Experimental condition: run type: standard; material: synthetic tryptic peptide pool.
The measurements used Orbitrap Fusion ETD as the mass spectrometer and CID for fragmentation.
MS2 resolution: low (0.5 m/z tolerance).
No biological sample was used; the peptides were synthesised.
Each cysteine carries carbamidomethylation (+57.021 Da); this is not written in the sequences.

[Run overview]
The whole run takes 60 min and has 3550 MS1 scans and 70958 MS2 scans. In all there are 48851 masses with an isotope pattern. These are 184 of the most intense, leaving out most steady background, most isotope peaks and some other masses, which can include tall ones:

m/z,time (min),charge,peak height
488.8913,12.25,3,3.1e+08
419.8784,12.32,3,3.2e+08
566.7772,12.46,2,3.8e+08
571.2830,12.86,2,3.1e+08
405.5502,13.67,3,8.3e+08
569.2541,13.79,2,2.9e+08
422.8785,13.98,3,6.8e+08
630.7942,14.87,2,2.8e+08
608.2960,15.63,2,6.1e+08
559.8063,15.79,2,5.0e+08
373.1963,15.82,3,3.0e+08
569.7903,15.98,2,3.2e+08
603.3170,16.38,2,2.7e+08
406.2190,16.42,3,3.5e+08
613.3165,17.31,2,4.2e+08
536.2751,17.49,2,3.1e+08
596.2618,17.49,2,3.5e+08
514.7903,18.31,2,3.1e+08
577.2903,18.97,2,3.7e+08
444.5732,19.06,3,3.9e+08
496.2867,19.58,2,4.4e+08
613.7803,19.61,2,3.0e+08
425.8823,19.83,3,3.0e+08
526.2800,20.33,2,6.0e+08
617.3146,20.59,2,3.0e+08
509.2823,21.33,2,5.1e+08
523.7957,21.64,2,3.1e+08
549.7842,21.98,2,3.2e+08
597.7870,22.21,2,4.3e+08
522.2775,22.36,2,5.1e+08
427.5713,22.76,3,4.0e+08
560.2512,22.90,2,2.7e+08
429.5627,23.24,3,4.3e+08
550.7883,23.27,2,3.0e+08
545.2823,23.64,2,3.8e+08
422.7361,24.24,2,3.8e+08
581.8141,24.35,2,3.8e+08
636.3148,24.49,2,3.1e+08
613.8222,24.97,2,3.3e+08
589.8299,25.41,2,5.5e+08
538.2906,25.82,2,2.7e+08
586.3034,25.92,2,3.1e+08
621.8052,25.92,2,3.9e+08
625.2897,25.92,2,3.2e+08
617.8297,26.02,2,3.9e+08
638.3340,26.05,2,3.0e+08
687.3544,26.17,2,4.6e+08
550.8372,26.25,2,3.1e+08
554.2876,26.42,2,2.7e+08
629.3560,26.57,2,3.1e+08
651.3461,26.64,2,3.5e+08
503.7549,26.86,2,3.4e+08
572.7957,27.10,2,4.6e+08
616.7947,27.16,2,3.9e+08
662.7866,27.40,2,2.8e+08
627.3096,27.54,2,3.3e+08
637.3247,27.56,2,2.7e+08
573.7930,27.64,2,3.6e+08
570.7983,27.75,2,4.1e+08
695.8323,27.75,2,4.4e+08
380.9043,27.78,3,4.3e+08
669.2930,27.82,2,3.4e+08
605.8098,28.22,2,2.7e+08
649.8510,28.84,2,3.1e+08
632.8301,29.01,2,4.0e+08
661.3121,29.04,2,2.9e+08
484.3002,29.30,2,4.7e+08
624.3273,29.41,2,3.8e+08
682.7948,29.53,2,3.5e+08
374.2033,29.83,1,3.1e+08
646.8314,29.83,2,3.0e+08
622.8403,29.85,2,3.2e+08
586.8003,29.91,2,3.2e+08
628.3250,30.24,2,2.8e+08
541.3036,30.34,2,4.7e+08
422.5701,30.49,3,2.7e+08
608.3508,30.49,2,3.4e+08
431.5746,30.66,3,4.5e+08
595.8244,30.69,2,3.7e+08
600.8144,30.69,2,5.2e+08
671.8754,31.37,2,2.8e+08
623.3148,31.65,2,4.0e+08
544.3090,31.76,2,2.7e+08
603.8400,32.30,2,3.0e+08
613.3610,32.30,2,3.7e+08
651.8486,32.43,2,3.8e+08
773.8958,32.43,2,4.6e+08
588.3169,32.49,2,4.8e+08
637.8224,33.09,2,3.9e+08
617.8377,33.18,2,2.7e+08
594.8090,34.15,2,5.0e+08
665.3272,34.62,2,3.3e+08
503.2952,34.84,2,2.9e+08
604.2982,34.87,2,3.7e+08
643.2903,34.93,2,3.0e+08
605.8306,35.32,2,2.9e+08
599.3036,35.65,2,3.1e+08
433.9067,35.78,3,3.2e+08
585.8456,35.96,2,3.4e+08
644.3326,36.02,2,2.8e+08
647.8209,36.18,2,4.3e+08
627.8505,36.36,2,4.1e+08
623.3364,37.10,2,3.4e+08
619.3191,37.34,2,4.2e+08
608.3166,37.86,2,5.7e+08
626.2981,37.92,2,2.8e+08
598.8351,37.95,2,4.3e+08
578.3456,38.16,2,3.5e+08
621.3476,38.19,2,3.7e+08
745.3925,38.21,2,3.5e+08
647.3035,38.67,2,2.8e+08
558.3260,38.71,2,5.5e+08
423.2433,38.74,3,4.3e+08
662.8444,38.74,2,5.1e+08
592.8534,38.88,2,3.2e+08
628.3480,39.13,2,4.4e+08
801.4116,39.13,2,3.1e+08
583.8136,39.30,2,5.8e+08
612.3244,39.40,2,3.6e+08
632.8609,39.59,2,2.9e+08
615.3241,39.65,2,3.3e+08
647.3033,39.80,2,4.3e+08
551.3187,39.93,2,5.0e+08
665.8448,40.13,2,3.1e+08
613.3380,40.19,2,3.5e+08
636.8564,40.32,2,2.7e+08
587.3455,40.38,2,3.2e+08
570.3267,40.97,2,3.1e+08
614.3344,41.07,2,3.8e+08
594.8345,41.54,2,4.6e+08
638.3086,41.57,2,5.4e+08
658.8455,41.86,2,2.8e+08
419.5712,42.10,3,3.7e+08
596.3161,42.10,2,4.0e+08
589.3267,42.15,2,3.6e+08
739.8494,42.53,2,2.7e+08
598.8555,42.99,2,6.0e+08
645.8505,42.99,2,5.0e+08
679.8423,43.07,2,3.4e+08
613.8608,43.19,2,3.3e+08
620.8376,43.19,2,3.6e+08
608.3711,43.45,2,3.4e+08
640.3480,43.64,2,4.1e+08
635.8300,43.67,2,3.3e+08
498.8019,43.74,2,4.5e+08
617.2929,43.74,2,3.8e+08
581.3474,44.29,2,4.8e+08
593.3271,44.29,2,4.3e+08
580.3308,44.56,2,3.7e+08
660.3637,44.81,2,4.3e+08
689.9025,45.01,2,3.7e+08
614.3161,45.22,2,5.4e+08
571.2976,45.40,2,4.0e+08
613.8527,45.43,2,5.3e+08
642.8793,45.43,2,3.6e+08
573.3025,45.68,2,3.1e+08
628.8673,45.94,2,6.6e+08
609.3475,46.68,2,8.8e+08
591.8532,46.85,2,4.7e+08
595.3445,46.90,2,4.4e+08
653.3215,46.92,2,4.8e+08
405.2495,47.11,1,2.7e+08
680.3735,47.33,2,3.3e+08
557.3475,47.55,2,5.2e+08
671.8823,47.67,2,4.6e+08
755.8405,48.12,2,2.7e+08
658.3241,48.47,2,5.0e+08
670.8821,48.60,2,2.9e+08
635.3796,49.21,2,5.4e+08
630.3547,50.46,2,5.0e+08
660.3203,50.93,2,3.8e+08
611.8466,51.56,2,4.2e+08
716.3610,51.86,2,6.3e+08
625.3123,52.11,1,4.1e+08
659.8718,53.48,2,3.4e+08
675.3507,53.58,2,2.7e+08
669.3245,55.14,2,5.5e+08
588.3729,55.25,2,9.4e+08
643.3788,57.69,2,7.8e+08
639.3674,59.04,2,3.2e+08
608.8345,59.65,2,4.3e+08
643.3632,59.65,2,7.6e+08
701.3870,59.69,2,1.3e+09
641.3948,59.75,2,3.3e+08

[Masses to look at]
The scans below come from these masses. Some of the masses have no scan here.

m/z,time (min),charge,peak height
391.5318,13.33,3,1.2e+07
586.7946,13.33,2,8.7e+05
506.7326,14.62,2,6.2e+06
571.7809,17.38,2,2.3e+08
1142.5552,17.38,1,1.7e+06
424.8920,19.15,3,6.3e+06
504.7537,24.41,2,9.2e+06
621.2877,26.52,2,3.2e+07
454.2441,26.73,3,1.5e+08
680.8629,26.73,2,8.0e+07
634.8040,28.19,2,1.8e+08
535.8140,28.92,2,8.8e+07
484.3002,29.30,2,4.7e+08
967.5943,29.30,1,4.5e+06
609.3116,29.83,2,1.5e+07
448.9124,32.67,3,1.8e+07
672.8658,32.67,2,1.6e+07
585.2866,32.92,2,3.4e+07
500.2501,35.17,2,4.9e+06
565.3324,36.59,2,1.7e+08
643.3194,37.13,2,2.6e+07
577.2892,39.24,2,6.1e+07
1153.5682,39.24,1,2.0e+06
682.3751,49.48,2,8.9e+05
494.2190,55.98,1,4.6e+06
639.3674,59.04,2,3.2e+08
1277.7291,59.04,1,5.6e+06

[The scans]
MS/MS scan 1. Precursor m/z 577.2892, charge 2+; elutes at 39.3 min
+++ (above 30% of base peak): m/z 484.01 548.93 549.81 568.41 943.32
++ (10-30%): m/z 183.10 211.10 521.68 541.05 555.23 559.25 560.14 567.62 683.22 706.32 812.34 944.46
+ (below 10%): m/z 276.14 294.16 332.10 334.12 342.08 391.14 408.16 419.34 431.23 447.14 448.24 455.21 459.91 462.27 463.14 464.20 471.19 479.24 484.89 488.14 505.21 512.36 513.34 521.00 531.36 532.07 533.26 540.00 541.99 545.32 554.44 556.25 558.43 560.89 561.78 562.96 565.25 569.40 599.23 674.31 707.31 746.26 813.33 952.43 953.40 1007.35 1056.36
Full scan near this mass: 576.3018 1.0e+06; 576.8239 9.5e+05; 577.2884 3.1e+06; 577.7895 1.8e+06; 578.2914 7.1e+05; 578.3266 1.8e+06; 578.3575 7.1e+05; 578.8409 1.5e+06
Explained peaks:
183.10,a2
211.10,b2
276.14,y2-H2O
294.16,y2
391.14,y3-NH3
408.16,y3
471.19,b4
555.23,y4
556.25,y4 M+1
568.41,precursor-H2O^2+
599.23,b5
683.22,y5
746.26,b6
812.34,y6
813.33,y6 M+1
943.32,y7
944.46,y7 M+1
1007.35,b8
Suggested sequence: PIMEQFNFK, 99%

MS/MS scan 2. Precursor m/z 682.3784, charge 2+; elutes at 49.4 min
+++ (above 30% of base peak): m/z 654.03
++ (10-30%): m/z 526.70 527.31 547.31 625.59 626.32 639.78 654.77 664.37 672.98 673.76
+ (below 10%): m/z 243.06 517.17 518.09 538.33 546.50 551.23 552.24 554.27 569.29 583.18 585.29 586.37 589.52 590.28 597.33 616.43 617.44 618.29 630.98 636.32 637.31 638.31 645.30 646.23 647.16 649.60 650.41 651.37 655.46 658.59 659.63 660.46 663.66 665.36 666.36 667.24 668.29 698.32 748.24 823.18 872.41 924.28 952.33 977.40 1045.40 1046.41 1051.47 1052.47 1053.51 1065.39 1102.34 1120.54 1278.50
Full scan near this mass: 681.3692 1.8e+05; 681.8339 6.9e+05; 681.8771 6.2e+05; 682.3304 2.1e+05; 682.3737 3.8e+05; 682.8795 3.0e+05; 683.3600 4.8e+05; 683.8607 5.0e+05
Explained peaks: nothing assigned
Suggested sequence: no peptide assigned

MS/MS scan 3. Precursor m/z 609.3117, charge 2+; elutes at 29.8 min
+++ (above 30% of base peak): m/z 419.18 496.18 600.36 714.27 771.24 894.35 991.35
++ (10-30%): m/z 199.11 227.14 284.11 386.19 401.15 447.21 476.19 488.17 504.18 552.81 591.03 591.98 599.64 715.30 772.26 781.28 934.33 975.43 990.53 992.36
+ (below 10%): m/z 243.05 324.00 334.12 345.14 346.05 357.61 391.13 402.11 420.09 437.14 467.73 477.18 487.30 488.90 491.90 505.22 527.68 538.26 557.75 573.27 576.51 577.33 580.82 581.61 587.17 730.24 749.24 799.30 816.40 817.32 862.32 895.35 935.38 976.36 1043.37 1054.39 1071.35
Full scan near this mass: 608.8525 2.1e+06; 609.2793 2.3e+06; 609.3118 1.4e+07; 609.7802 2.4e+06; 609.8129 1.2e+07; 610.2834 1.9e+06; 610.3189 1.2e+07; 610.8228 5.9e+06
Explained peaks:
199.11,a2
227.14,b2
284.11,b3
357.61,y6^2+
386.19,y7^2+
401.15,y3
402.11,y3 M+1
419.18,a4
447.21,b4
467.73,y8^2+
476.19,a5
487.30,y9-H2O^2+
488.17,y4
496.18,y9^2+
504.18,b5
505.22,b5 M+1
552.81,y10^2+
573.27,a6
600.36,precursor-H2O^2+
714.27,y6
715.30,y6 M+1
730.24,b7
771.24,y7
772.26,y7 M+1
799.30,b8-H2O
817.32,b8
934.33,y8
935.38,y8 M+1
991.35,y9
992.36,y9 M+1
1043.37,b10
Suggested sequence: LLGYGPESPER, 99%

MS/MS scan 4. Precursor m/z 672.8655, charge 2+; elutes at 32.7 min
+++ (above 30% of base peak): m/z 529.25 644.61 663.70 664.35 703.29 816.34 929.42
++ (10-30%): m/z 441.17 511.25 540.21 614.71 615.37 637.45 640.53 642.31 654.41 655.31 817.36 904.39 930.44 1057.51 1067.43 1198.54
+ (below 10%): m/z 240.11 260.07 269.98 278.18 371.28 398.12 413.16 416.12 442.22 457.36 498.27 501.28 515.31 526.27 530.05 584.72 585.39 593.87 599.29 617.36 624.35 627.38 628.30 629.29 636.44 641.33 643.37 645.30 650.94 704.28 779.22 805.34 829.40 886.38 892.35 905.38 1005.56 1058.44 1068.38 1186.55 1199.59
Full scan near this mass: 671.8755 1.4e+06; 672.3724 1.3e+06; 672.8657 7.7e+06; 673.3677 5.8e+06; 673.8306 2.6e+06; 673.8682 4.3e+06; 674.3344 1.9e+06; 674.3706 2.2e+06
Explained peaks:
269.98,b3-H2O
278.18,y2
398.12,b4-H2O
416.12,b4
441.17,y3
442.22,y3 M+1
501.28,a5
511.25,b5-H2O
529.25,b5
530.05,b5 M+1
540.21,y4
584.72,y9-H2O^2+
593.87,y9^2+
624.35,b6-H2O
637.45,y10^2+
642.31,b6
643.37,b6 M+1
663.70,precursor-H2O^2+
703.29,y5
704.28,y5 M+1
805.34,b7
816.34,y6
817.36,y6 M+1
886.38,b8-H2O
904.39,b8
905.38,b8 M+1
929.42,y7
930.44,y7 M+1
1057.51,y8
1058.44,y8 M+1
1067.43,b9
1068.38,b9 M+1
1186.55,y9
1198.54,b10
1199.59,b10 M+1
Suggested sequence: ASEKIIYVYMK, 99%

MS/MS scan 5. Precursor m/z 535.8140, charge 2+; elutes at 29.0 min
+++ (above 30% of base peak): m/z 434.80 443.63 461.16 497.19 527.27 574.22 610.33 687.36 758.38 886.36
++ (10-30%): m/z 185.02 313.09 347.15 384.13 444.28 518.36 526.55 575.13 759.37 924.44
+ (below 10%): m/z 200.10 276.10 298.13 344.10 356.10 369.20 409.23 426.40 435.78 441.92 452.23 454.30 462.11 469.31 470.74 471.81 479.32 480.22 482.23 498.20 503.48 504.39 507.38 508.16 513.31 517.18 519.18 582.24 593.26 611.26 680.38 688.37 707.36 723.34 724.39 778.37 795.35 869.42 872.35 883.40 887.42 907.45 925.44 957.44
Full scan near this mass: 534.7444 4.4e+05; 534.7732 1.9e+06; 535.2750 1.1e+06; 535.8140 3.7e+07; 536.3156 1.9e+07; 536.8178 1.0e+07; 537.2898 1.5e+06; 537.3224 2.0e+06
Explained peaks:
185.02,b2
276.10,y2
313.09,b3
344.10,y6^2+
347.15,y3
356.10,a4
384.13,b4
443.63,y8^2+
461.16,y4
462.11,y4 M+1
479.32,y9^2+ or b5-H2O
497.19,b5
498.20,b5 M+1
526.55,precursor-H2O^2+
574.22,y5
575.13,y5 M+1
593.26,b6-NH3
610.33,b6
611.26,b6 M+1
687.36,y6
688.37,y6 M+1
707.36,b7-NH3
724.39,b7
758.38,y7
759.37,y7 M+1
778.37,b8-NH3
795.35,b8
869.42,y8-NH3
886.36,y8
887.42,y8 M+1
907.45,b9-NH3
924.44,b9
925.44,b9 M+1
957.44,y9
Suggested sequence: LAQALLNAEK, 99%

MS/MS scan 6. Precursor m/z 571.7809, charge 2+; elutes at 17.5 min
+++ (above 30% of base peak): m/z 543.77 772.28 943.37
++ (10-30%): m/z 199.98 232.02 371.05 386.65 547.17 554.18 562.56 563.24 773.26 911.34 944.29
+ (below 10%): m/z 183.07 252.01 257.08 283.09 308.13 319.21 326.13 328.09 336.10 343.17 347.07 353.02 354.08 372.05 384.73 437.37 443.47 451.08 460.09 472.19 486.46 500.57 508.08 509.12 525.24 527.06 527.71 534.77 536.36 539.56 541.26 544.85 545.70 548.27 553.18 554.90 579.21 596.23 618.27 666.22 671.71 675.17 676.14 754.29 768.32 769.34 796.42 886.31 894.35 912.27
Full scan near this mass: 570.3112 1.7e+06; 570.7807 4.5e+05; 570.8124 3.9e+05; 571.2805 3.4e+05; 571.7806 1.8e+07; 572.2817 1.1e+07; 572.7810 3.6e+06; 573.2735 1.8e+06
Explained peaks:
183.07,b2-NH3
199.98,b2
232.02,y2
257.08,b3
347.07,y3
353.02,b4-H2O
354.08,b4-NH3
371.05,b4
372.05,b4 M+1
386.65,y8^2+
451.08,b5-NH3
460.09,y4
472.19,y10^2+
508.08,b6-NH3
509.12,b6-NH3 M+1
525.24,b6
536.36,y11^2+
547.17,y5
548.27,y5 M+1
562.56,precursor-H2O^2+
579.21,b7-NH3
596.23,b7
618.27,y6
675.17,y7
676.14,y7 M+1
754.29,y8-H2O
768.32,a9
772.28,y8
773.26,y8 M+1
796.42,b9
886.31,y9
911.34,b10
912.27,b10 M+1
943.37,y10
944.29,y10 M+1
Suggested sequence: AQGNPGASLDGR, 99%

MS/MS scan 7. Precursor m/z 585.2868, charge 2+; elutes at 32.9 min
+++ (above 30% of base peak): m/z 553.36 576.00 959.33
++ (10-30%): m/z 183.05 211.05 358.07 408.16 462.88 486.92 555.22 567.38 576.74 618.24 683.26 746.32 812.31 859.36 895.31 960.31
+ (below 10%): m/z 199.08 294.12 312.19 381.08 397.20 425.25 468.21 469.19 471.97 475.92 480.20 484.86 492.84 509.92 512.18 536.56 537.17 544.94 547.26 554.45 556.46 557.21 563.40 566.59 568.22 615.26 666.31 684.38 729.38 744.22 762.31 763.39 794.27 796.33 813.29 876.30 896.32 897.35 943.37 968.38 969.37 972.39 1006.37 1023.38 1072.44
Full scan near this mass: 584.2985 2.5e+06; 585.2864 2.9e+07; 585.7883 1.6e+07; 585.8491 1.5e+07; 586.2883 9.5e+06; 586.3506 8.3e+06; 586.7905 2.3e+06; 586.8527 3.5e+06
Against scan 1, the neutral mass is about 16.00 Da heavier. Shared peaks include scan 1's b2, y2, y3, y4, y5 and y6. Shifted by that mass: that scan's b5 to 615.26, b6 to 762.31, b8 to 1023.38, y7 to 959.33.
Explained peaks:
183.05,a2
211.05,b2
294.12,y2
358.07,b3
408.16,y3
480.20,y7^2+
536.56,y8^2+
555.22,y4
576.00,precursor-H2O^2+
615.26,b5
666.31,y5-NH3
683.26,y5
684.38,y5 M+1
744.22,b6-H2O
762.31,b6
794.27,y6-H2O
812.31,y6
813.29,y6 M+1
859.36,b7-NH3
876.30,b7
959.33,y7
960.31,y7 M+1
1006.37,b8-NH3
1023.38,b8
1072.44,y8
Suggested sequence: PIM(ox)EQFNFK, 99%

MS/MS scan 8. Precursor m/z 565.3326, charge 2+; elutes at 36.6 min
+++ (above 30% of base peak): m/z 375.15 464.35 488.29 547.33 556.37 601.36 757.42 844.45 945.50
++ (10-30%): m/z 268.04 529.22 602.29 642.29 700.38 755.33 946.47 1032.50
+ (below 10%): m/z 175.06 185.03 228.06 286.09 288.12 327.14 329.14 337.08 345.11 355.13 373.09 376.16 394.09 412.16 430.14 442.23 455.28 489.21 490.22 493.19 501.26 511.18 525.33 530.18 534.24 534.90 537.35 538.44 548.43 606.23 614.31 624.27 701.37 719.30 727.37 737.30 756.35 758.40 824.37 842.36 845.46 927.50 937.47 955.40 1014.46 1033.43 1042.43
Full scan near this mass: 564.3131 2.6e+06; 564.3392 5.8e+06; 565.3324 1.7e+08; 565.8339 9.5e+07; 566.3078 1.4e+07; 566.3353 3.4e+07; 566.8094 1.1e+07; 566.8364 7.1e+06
Explained peaks:
175.06,y1
185.03,b2
268.04,b3-H2O
286.09,b3
288.12,y2
345.11,a4
355.13,b4-H2O
373.09,b4
375.15,y3
376.16,y3 M+1
412.16,b5-H2O
430.14,b5
464.35,y9-H2O^2+
488.29,y4
489.21,y4 M+1
511.18,b6-H2O
529.22,b6
530.18,b6 M+1
556.37,precursor-H2O^2+
601.36,y5
602.29,y5 M+1
614.31,a7
624.27,b7-H2O
642.29,b7
700.38,y6
701.37,y6 M+1
727.37,a8
737.30,b8-H2O
755.33,b8
756.35,b8 M+1
757.42,y7
758.40,y7 M+1
824.37,b9-H2O
842.36,b9
844.45,y8
845.46,y8 M+1
937.47,b10-H2O
945.50,y9
946.47,y9 M+1
955.40,b10
1014.46,y10-H2O
1032.50,y10
1033.43,y10 M+1
Suggested sequence: PSTSGVILSIR, 99%

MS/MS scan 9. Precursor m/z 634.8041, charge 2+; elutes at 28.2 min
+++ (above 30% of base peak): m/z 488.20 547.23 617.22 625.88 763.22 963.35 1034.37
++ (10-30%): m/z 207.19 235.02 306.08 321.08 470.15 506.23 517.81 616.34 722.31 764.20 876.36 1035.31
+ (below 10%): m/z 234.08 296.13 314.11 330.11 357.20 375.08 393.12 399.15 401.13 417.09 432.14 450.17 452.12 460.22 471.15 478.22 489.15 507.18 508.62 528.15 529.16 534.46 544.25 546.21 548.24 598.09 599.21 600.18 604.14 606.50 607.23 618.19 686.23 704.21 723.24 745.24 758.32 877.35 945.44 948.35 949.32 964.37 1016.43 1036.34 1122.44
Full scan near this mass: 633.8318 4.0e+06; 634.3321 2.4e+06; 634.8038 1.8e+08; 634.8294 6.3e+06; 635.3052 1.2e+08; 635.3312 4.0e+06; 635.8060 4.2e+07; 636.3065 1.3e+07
Explained peaks:
234.08,y2
235.02,b2
306.08,b3
321.08,y3
375.08,b4-H2O
393.12,b4
432.14,y4-H2O
450.17,y4
478.22,a5
488.20,b5-H2O
506.23,b5
507.18,b5 M+1
517.81,y10^2+
529.16,y5-H2O
547.23,y5
548.24,y5 M+1
607.23,a6
617.22,b6-H2O or y6-NH3
625.88,precursor-H2O^2+
704.21,b7-H2O
722.31,b7
723.24,b7 M+1
745.24,y7-H2O
763.22,y7
764.20,y7 M+1
876.36,y8
877.35,y8 M+1
945.44,y9-H2O
948.35,b9
949.32,b9 M+1
963.35,y9
964.37,y9 M+1
1016.43,y10-H2O
1034.37,y10
1122.44,b11
Suggested sequence: SFASLESPESSK, 99%

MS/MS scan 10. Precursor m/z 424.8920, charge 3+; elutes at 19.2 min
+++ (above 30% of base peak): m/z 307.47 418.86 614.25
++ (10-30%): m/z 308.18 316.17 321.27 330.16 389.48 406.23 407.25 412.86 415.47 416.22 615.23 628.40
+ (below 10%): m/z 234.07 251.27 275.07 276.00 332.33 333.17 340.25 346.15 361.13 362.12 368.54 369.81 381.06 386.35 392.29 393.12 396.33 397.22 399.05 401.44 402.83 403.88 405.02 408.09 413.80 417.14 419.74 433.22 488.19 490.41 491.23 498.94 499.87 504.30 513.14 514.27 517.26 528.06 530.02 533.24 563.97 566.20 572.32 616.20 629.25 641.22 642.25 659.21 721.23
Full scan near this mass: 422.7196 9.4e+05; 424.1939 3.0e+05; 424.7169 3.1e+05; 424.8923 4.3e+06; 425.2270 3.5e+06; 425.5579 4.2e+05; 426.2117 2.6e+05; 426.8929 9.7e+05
Explained peaks:
275.07,y2
307.47,y5^2+
321.27,b5-H2O^2+
330.16,b5^2+
403.88,y3
418.86,precursor-H2O^3+
517.26,y4
614.25,y5
615.23,y5 M+1
659.21,b5
Suggested sequence: QKCLEPLEQK, 99%

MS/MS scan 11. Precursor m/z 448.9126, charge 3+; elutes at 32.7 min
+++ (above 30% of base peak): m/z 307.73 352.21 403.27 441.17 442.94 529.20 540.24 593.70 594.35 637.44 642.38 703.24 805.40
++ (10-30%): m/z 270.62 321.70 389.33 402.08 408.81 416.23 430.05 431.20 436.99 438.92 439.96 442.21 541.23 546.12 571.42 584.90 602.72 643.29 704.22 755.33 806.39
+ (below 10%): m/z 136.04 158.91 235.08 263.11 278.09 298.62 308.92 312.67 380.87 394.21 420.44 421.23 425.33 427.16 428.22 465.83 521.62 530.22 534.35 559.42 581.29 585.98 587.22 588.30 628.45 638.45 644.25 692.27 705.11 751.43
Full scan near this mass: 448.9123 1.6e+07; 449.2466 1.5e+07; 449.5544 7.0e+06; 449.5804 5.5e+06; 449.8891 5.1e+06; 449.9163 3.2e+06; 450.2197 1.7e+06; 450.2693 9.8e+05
Same neutral mass as scan 4, at another charge and at about the same time. Recurring here: that scan's b6, b7, y2, y3, y4, y5, y9^2+ and y10^2+.
Explained peaks:
136.04,imm(Y)
158.91,b2
270.62,y4^2+
278.09,y2
312.67,b6-H2O^2+
321.70,b6^2+
352.21,y5^2+
394.21,b7-H2O^2+
403.27,b7^2+
408.81,y6^2+
416.23,b4
441.17,y3
442.21,y3 M+1
442.94,precursor-H2O^3+
529.20,y8^2+ or b5
534.35,b9^2+
540.24,y4
541.23,y4 M+1
584.90,y9-H2O^2+
593.70,y9^2+
637.44,y10^2+
642.38,b6
643.29,b6 M+1
703.24,y5
704.22,y5 M+1
805.40,b7
806.39,b7 M+1
Suggested sequence: ASEKIIYVYMK, 99%

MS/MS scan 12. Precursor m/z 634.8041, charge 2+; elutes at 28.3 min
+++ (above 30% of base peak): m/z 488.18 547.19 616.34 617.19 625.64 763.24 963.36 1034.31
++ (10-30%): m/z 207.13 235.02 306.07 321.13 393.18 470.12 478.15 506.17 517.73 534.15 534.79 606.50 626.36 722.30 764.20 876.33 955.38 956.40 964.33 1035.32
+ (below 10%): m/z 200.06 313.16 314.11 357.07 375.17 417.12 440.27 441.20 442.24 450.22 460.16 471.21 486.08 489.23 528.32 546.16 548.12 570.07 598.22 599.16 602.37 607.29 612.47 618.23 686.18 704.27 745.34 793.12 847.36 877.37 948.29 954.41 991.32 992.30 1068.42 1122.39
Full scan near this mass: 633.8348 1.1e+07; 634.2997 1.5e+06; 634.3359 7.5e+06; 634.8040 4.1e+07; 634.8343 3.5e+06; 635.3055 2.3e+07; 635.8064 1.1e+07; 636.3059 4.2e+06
The same precursor as scan 9 and at about the same time. Recurring here: scan 9's y3, y4, y5, y7, y8, y9, y10 and y10^2+.
Explained peaks:
207.13,a2
235.02,b2
306.07,b3
321.13,y3
375.17,b4-H2O
393.18,b4
450.22,y4
478.15,a5
488.18,b5-H2O
489.23,b5-H2O M+1
506.17,b5
517.73,y10^2+
547.19,y5
548.12,y5 M+1
617.19,b6-H2O or y6-NH3
625.64,precursor-H2O^2+
704.27,b7-H2O
722.30,b7
745.34,y7-H2O
763.24,y7
764.20,y7 M+1
876.33,y8
877.37,y8 M+1
948.29,b9
963.36,y9
964.33,y9 M+1
1034.31,y10
1122.39,b11
Suggested sequence: SFASLESPESSK, 99%

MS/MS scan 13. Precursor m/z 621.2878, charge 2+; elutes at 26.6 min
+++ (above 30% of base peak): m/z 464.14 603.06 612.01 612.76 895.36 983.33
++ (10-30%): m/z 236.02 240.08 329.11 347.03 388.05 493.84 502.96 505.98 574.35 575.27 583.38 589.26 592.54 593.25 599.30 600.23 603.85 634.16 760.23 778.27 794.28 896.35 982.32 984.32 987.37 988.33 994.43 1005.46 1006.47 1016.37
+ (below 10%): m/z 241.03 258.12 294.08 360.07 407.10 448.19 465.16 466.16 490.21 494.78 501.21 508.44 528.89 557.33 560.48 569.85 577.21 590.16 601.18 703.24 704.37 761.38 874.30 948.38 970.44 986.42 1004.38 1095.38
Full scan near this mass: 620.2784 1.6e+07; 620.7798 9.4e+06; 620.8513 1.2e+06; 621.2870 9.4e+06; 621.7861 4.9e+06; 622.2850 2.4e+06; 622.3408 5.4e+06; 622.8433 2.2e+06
Explained peaks:
294.08,y2
329.11,b3-H2O
347.03,b3
407.10,y3
464.14,y4
465.16,y4 M+1
577.21,y5
612.01,precursor-H2O^2+
634.16,y6
760.23,b7-H2O
761.38,b7-H2O M+1
778.27,b7
794.28,y7
895.36,y8
896.35,y8 M+1
948.38,b9
994.43,y9
1095.38,b10
Suggested sequence: CSVTCGIGIM(ox)K, 99%

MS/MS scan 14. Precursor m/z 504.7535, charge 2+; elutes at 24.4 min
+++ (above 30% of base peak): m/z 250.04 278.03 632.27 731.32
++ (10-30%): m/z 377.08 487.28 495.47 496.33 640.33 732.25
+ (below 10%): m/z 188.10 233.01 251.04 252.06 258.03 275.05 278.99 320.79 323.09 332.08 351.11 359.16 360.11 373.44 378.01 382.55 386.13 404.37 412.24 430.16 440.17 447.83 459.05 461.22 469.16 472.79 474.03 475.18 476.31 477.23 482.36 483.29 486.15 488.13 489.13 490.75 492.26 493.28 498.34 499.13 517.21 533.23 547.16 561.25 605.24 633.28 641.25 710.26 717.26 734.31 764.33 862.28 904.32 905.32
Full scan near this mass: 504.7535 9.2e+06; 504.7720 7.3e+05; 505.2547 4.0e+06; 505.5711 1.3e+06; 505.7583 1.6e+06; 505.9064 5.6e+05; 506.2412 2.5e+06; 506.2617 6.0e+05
Explained peaks:
250.04,a2
275.05,y2
278.03,b2
359.16,b3-H2O
377.08,b3
378.01,b3 M+1
386.13,y3-H2O
447.83,y7^2+
492.26,b4
495.47,precursor-H2O^2+
517.21,y4
605.24,b5
632.27,y5
633.28,y5 M+1
717.26,b6-NH3
731.32,y6
732.25,y6 M+1
734.31,b6
862.28,b7
Suggested sequence: NYVDLEQK, 99%

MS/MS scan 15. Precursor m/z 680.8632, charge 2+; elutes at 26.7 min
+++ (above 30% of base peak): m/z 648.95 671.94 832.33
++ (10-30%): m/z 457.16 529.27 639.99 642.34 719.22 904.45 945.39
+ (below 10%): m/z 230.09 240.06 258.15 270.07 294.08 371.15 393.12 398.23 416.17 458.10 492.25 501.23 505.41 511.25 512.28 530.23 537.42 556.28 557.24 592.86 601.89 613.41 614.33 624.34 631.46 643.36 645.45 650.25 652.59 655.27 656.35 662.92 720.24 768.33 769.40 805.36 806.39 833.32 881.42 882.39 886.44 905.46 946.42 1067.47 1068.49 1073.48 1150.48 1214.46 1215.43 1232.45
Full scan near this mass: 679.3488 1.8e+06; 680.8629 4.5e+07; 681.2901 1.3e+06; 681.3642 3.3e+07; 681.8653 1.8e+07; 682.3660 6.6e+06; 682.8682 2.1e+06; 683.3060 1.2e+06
Compared with scan 4, the neutral mass is about 16.00 Da heavier. The peaks in common include scan 4's b4, b5, b6, b7, b8 and b9. Moved by the same mass: that scan's b10 to 1214.46, y2 to 294.08, y3 to 457.16, y4 to 556.28, y5 to 719.22.
Explained peaks:
270.07,b3-H2O
294.08,y2
398.23,b4-H2O
416.17,b4
457.16,y3
458.10,y3 M+1
511.25,b5-H2O
529.27,b5
530.23,b5 M+1
537.42,y8^2+
556.28,y4
557.24,y4 M+1
592.86,y9-H2O^2+
601.89,y9^2+
624.34,b6-H2O
642.34,b6
643.36,b6 M+1
645.45,y10^2+
671.94,precursor-H2O^2+
719.22,y5
720.24,y5 M+1
805.36,b7
806.39,b7 M+1
832.33,y6
833.32,y6 M+1
886.44,b8-H2O
904.45,b8
905.46,b8 M+1
945.39,y7
946.42,y7 M+1
1067.47,b9
1068.49,b9 M+1
1073.48,y8
1214.46,b10
1215.43,b10 M+1
Suggested sequence: ASEKIIYVYM(ox)K, 99%

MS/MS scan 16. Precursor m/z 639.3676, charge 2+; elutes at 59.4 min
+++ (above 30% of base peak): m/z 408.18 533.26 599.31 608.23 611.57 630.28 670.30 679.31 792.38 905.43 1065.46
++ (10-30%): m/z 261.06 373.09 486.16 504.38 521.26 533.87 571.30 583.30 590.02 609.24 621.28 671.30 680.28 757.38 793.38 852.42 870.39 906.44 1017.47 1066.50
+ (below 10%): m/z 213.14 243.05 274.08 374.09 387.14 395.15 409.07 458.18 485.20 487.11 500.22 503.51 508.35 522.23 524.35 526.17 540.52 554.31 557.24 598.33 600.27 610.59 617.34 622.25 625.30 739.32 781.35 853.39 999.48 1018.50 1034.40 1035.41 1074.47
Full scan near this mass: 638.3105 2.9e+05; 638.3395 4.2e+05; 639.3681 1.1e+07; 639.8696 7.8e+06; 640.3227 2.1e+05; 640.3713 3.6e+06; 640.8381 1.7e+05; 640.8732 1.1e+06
Explained peaks:
213.14,b2
243.05,y3-H2O
261.06,y3
373.09,b3
374.09,b3 M+1
408.18,y4
409.07,y4 M+1
458.18,a4
486.16,b4
487.11,b4 M+1
521.26,y5
522.23,y5 M+1
533.26,y10^2+
571.30,a5
590.02,y11^2+
599.31,b5
600.27,b5 M+1
608.23,y6
609.24,y6 M+1
630.28,precursor-H2O^2+
670.30,b6
671.30,b6 M+1
679.31,y7
680.28,y7 M+1
739.32,b7-H2O
757.38,b7
792.38,y8
793.38,y8 M+1
852.42,b8-H2O
853.39,b8-H2O M+1
870.39,b8
905.43,y9
906.44,y9 M+1
999.48,b9-H2O
1017.47,b9
1018.50,b9 M+1
1065.46,y10
1066.50,y10 M+1
1074.47,b10
Suggested sequence: VLCLLASLFGGK, 99%

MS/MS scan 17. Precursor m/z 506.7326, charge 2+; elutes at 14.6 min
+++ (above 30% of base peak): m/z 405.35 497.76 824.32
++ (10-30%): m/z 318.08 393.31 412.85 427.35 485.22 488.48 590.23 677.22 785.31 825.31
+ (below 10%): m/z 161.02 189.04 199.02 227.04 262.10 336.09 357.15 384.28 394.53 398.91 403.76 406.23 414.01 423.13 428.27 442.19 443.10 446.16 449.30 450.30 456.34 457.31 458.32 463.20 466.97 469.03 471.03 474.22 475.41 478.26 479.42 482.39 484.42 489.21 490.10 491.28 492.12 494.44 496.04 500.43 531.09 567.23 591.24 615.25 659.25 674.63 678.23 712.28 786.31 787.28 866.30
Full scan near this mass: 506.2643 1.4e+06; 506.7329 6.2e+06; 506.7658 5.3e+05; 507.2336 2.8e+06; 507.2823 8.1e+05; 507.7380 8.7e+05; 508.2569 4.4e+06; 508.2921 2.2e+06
Explained peaks:
161.02,a2
189.04,b2
262.10,y2
318.08,b3-H2O
336.09,b3
412.85,y8^2+
423.13,b4
446.16,y4
463.20,y9^2+
485.22,y5-H2O
492.12,b5-H2O
497.76,precursor-H2O^2+
567.23,b6
590.23,y6
591.24,y6 M+1
659.25,y7-H2O
677.22,y7
678.23,y7 M+1
824.32,y8
825.31,y8 M+1
866.30,b9
Suggested sequence: STFSSGPSDK, 99%

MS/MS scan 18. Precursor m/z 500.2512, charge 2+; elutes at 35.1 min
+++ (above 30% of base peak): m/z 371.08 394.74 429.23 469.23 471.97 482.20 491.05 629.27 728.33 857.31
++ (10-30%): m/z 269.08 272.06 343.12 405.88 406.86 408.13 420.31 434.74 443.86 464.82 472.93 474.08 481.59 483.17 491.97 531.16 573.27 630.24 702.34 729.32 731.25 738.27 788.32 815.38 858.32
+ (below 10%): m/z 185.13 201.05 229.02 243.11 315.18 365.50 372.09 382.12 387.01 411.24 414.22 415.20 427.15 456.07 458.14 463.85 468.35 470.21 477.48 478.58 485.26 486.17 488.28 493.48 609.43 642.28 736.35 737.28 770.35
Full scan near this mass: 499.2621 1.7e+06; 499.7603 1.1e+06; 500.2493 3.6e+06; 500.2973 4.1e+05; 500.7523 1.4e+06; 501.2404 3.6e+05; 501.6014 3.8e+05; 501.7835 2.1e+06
Explained peaks:
269.08,y2
272.06,b3
315.18,y5^2+
343.12,a4
371.08,b4
372.09,b4 M+1
382.12,y3
429.23,y7^2+
464.82,y8^2+
469.23,y4
470.21,y4 M+1
491.05,precursor-H2O^2+
531.16,b5
629.27,y5
630.24,y5 M+1
728.33,y6
729.32,y6 M+1
731.25,b7
857.31,y7
858.32,y7 M+1
Suggested sequence: AAEVCSLHL, 99%

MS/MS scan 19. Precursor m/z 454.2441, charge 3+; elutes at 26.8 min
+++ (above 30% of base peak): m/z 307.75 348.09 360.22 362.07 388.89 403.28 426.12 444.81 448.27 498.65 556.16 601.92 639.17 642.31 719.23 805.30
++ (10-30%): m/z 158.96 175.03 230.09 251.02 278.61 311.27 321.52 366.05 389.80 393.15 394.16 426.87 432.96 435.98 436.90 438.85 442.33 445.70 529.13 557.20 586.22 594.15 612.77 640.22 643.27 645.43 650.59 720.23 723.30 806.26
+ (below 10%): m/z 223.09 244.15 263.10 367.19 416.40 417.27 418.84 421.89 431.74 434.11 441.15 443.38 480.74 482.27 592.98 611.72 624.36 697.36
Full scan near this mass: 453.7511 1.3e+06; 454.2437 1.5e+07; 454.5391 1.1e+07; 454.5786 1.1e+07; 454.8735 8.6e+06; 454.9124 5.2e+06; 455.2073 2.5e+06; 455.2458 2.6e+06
Same neutral mass as scan 15, at another charge and at about the same time. Shared peaks include scan 15's b5, b6, b7, y4, y5, y9^2+ and y10^2+.
Explained peaks:
158.96,b2
278.61,y4^2+
321.52,b6^2+
360.22,y5^2+
403.28,b7^2+
448.27,precursor-H2O^3+
529.13,b5
556.16,y4
557.20,y4 M+1
601.92,y9^2+
624.36,b6-H2O
642.31,b6
643.27,b6 M+1
645.43,y10^2+
719.23,y5
720.23,y5 M+1
805.30,b7
806.26,b7 M+1
Suggested sequence: ASEKIIYVYM(ox)K, 99%

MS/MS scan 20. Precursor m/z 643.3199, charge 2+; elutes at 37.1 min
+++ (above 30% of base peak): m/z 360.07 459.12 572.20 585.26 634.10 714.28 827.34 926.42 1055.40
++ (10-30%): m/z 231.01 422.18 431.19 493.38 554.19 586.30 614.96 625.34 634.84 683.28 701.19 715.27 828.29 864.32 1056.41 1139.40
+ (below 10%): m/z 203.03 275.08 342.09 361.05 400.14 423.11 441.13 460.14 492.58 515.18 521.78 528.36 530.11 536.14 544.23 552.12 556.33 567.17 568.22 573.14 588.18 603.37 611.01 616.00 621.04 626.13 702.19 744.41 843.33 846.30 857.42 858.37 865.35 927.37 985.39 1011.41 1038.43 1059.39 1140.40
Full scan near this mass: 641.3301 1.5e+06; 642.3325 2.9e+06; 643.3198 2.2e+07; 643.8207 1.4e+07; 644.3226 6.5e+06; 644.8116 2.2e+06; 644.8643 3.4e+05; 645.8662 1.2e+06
Explained peaks:
203.03,a2
231.01,b2
275.08,y2
342.09,b3-H2O
360.07,b3
361.05,b3 M+1
422.18,y3
423.11,y3 M+1
431.19,a4
441.13,b4-H2O
459.12,b4
460.14,b4 M+1
528.36,y8^2+
544.23,a5
554.19,b5-H2O
567.17,y4-H2O
568.22,y4-NH3
572.20,b5
573.14,b5 M+1
585.26,y4
586.30,y4 M+1
634.10,precursor-H2O^2+
683.28,b6-H2O
701.19,b6
702.19,b6 M+1
714.28,y5
715.27,y5 M+1
827.34,y6
828.29,y6 M+1
846.30,b7-H2O
864.32,b7
865.35,b7 M+1
926.42,y7
927.37,y7 M+1
1011.41,b8
1038.43,y8-NH3
1055.40,y8
1056.41,y8 M+1
1139.40,b9
1140.40,b9 M+1
Suggested sequence: TEEVIEYFQK, 99%

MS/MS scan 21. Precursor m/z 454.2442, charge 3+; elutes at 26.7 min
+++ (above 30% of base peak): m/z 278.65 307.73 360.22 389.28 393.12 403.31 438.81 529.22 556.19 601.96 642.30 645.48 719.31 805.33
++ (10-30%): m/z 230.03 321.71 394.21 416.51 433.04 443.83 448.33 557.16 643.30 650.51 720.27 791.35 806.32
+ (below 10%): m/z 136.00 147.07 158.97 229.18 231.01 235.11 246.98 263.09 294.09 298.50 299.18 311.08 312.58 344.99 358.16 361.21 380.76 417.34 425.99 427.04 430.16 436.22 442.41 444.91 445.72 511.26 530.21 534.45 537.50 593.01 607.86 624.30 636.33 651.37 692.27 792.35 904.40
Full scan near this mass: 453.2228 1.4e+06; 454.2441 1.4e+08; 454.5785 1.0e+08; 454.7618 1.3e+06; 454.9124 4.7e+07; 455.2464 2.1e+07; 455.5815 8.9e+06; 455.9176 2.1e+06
Same precursor as scan 19 and at about the same time. The peaks in common include that scan's b7, b7^2+, y4, y4^2+, y5, y5^2+, y9^2+ and y10^2+.
Explained peaks:
136.00,imm(Y)
147.07,y1
158.97,b2
229.18,y3^2+
278.65,y4^2+
294.09,y2
321.71,b6^2+
360.22,y5^2+
403.31,b7^2+
416.51,y6^2+
443.83,b8-H2O^2+
448.33,precursor-H2O^3+
511.26,b5-H2O
529.22,b5
530.21,b5 M+1
534.45,b9^2+
556.19,y4
557.16,y4 M+1
601.96,y9^2+
607.86,b10^2+
624.30,b6-H2O
642.30,b6
643.30,b6 M+1
645.48,y10^2+
719.31,y5
720.27,y5 M+1
805.33,b7
806.32,b7 M+1
904.40,b8
Suggested sequence: ASEKIIYVYM(ox)K, 99%

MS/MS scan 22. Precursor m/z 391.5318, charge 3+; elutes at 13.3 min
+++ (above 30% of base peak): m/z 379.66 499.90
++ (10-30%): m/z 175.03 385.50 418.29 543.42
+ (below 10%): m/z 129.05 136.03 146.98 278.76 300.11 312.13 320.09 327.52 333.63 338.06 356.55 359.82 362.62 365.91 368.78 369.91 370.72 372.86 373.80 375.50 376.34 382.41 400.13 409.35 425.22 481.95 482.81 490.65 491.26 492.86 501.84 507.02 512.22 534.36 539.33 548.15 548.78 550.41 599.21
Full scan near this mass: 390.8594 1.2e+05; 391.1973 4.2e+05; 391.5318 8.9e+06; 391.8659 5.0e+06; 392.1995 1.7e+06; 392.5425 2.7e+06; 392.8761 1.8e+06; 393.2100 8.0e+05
Explained peaks:
146.98,a2
175.03,y1 or b2
300.11,y5^2+
320.09,b3-H2O
368.78,y6^2+
385.50,precursor-H2O^3+
418.29,y7^2+
499.90,y8^2+ or b9^2+
543.42,y9^2+
599.21,y5
Suggested sequence: SSYVHSSLHR, 99%

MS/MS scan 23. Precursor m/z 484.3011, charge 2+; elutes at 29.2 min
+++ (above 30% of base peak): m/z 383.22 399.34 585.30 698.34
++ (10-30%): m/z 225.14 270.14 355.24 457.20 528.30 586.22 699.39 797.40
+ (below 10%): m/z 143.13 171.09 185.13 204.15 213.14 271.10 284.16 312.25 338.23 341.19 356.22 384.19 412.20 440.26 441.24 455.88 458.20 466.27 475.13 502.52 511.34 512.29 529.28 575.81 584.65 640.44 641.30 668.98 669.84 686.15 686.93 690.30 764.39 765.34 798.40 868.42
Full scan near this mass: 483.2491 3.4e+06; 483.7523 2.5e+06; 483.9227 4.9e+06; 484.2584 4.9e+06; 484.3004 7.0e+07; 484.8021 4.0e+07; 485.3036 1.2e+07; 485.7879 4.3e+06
Explained peaks:
171.09,b2
204.15,y2
270.14,b3
355.24,a4
383.22,b4
384.19,b4 M+1
399.34,y9^2+
412.20,a5
457.20,y5
458.20,y5 M+1
511.34,b6
512.29,b6 M+1
528.30,y6
529.28,y6 M+1
585.30,y7
586.22,y7 M+1
698.34,y8
699.39,y8 M+1
764.39,b9
765.34,b9 M+1
797.40,y9
798.40,y9 M+1
Suggested sequence: VAVLGAPGVGK, 99%

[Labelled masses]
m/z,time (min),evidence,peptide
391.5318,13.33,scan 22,SSYVHSSLHR
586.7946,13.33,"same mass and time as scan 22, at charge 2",SSYVHSSLHR
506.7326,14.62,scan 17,STFSSGPSDK
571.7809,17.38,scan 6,AQGNPGASLDGR
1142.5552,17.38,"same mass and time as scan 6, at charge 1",AQGNPGASLDGR
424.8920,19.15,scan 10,QKCLEPLEQK
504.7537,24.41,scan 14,NYVDLEQK
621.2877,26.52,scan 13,CSVTCGIGIM(ox)K
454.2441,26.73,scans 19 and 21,ASEKIIYVYM(ox)K
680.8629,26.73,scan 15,ASEKIIYVYM(ox)K
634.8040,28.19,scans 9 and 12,SFASLESPESSK
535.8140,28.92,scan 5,LAQALLNAEK
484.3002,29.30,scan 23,VAVLGAPGVGK
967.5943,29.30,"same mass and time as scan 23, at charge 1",VAVLGAPGVGK
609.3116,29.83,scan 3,LLGYGPESPER
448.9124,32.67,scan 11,ASEKIIYVYMK
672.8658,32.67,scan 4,ASEKIIYVYMK
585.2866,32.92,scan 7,PIM(ox)EQFNFK
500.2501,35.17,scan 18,AAEVCSLHL
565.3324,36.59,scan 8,PSTSGVILSIR
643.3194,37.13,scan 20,TEEVIEYFQK
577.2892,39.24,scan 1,PIMEQFNFK
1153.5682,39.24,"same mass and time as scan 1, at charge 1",PIMEQFNFK
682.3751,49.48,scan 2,unknown
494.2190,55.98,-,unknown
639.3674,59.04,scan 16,VLCLLASLFGGK
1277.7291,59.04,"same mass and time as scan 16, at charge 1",VLCLLASLFGGK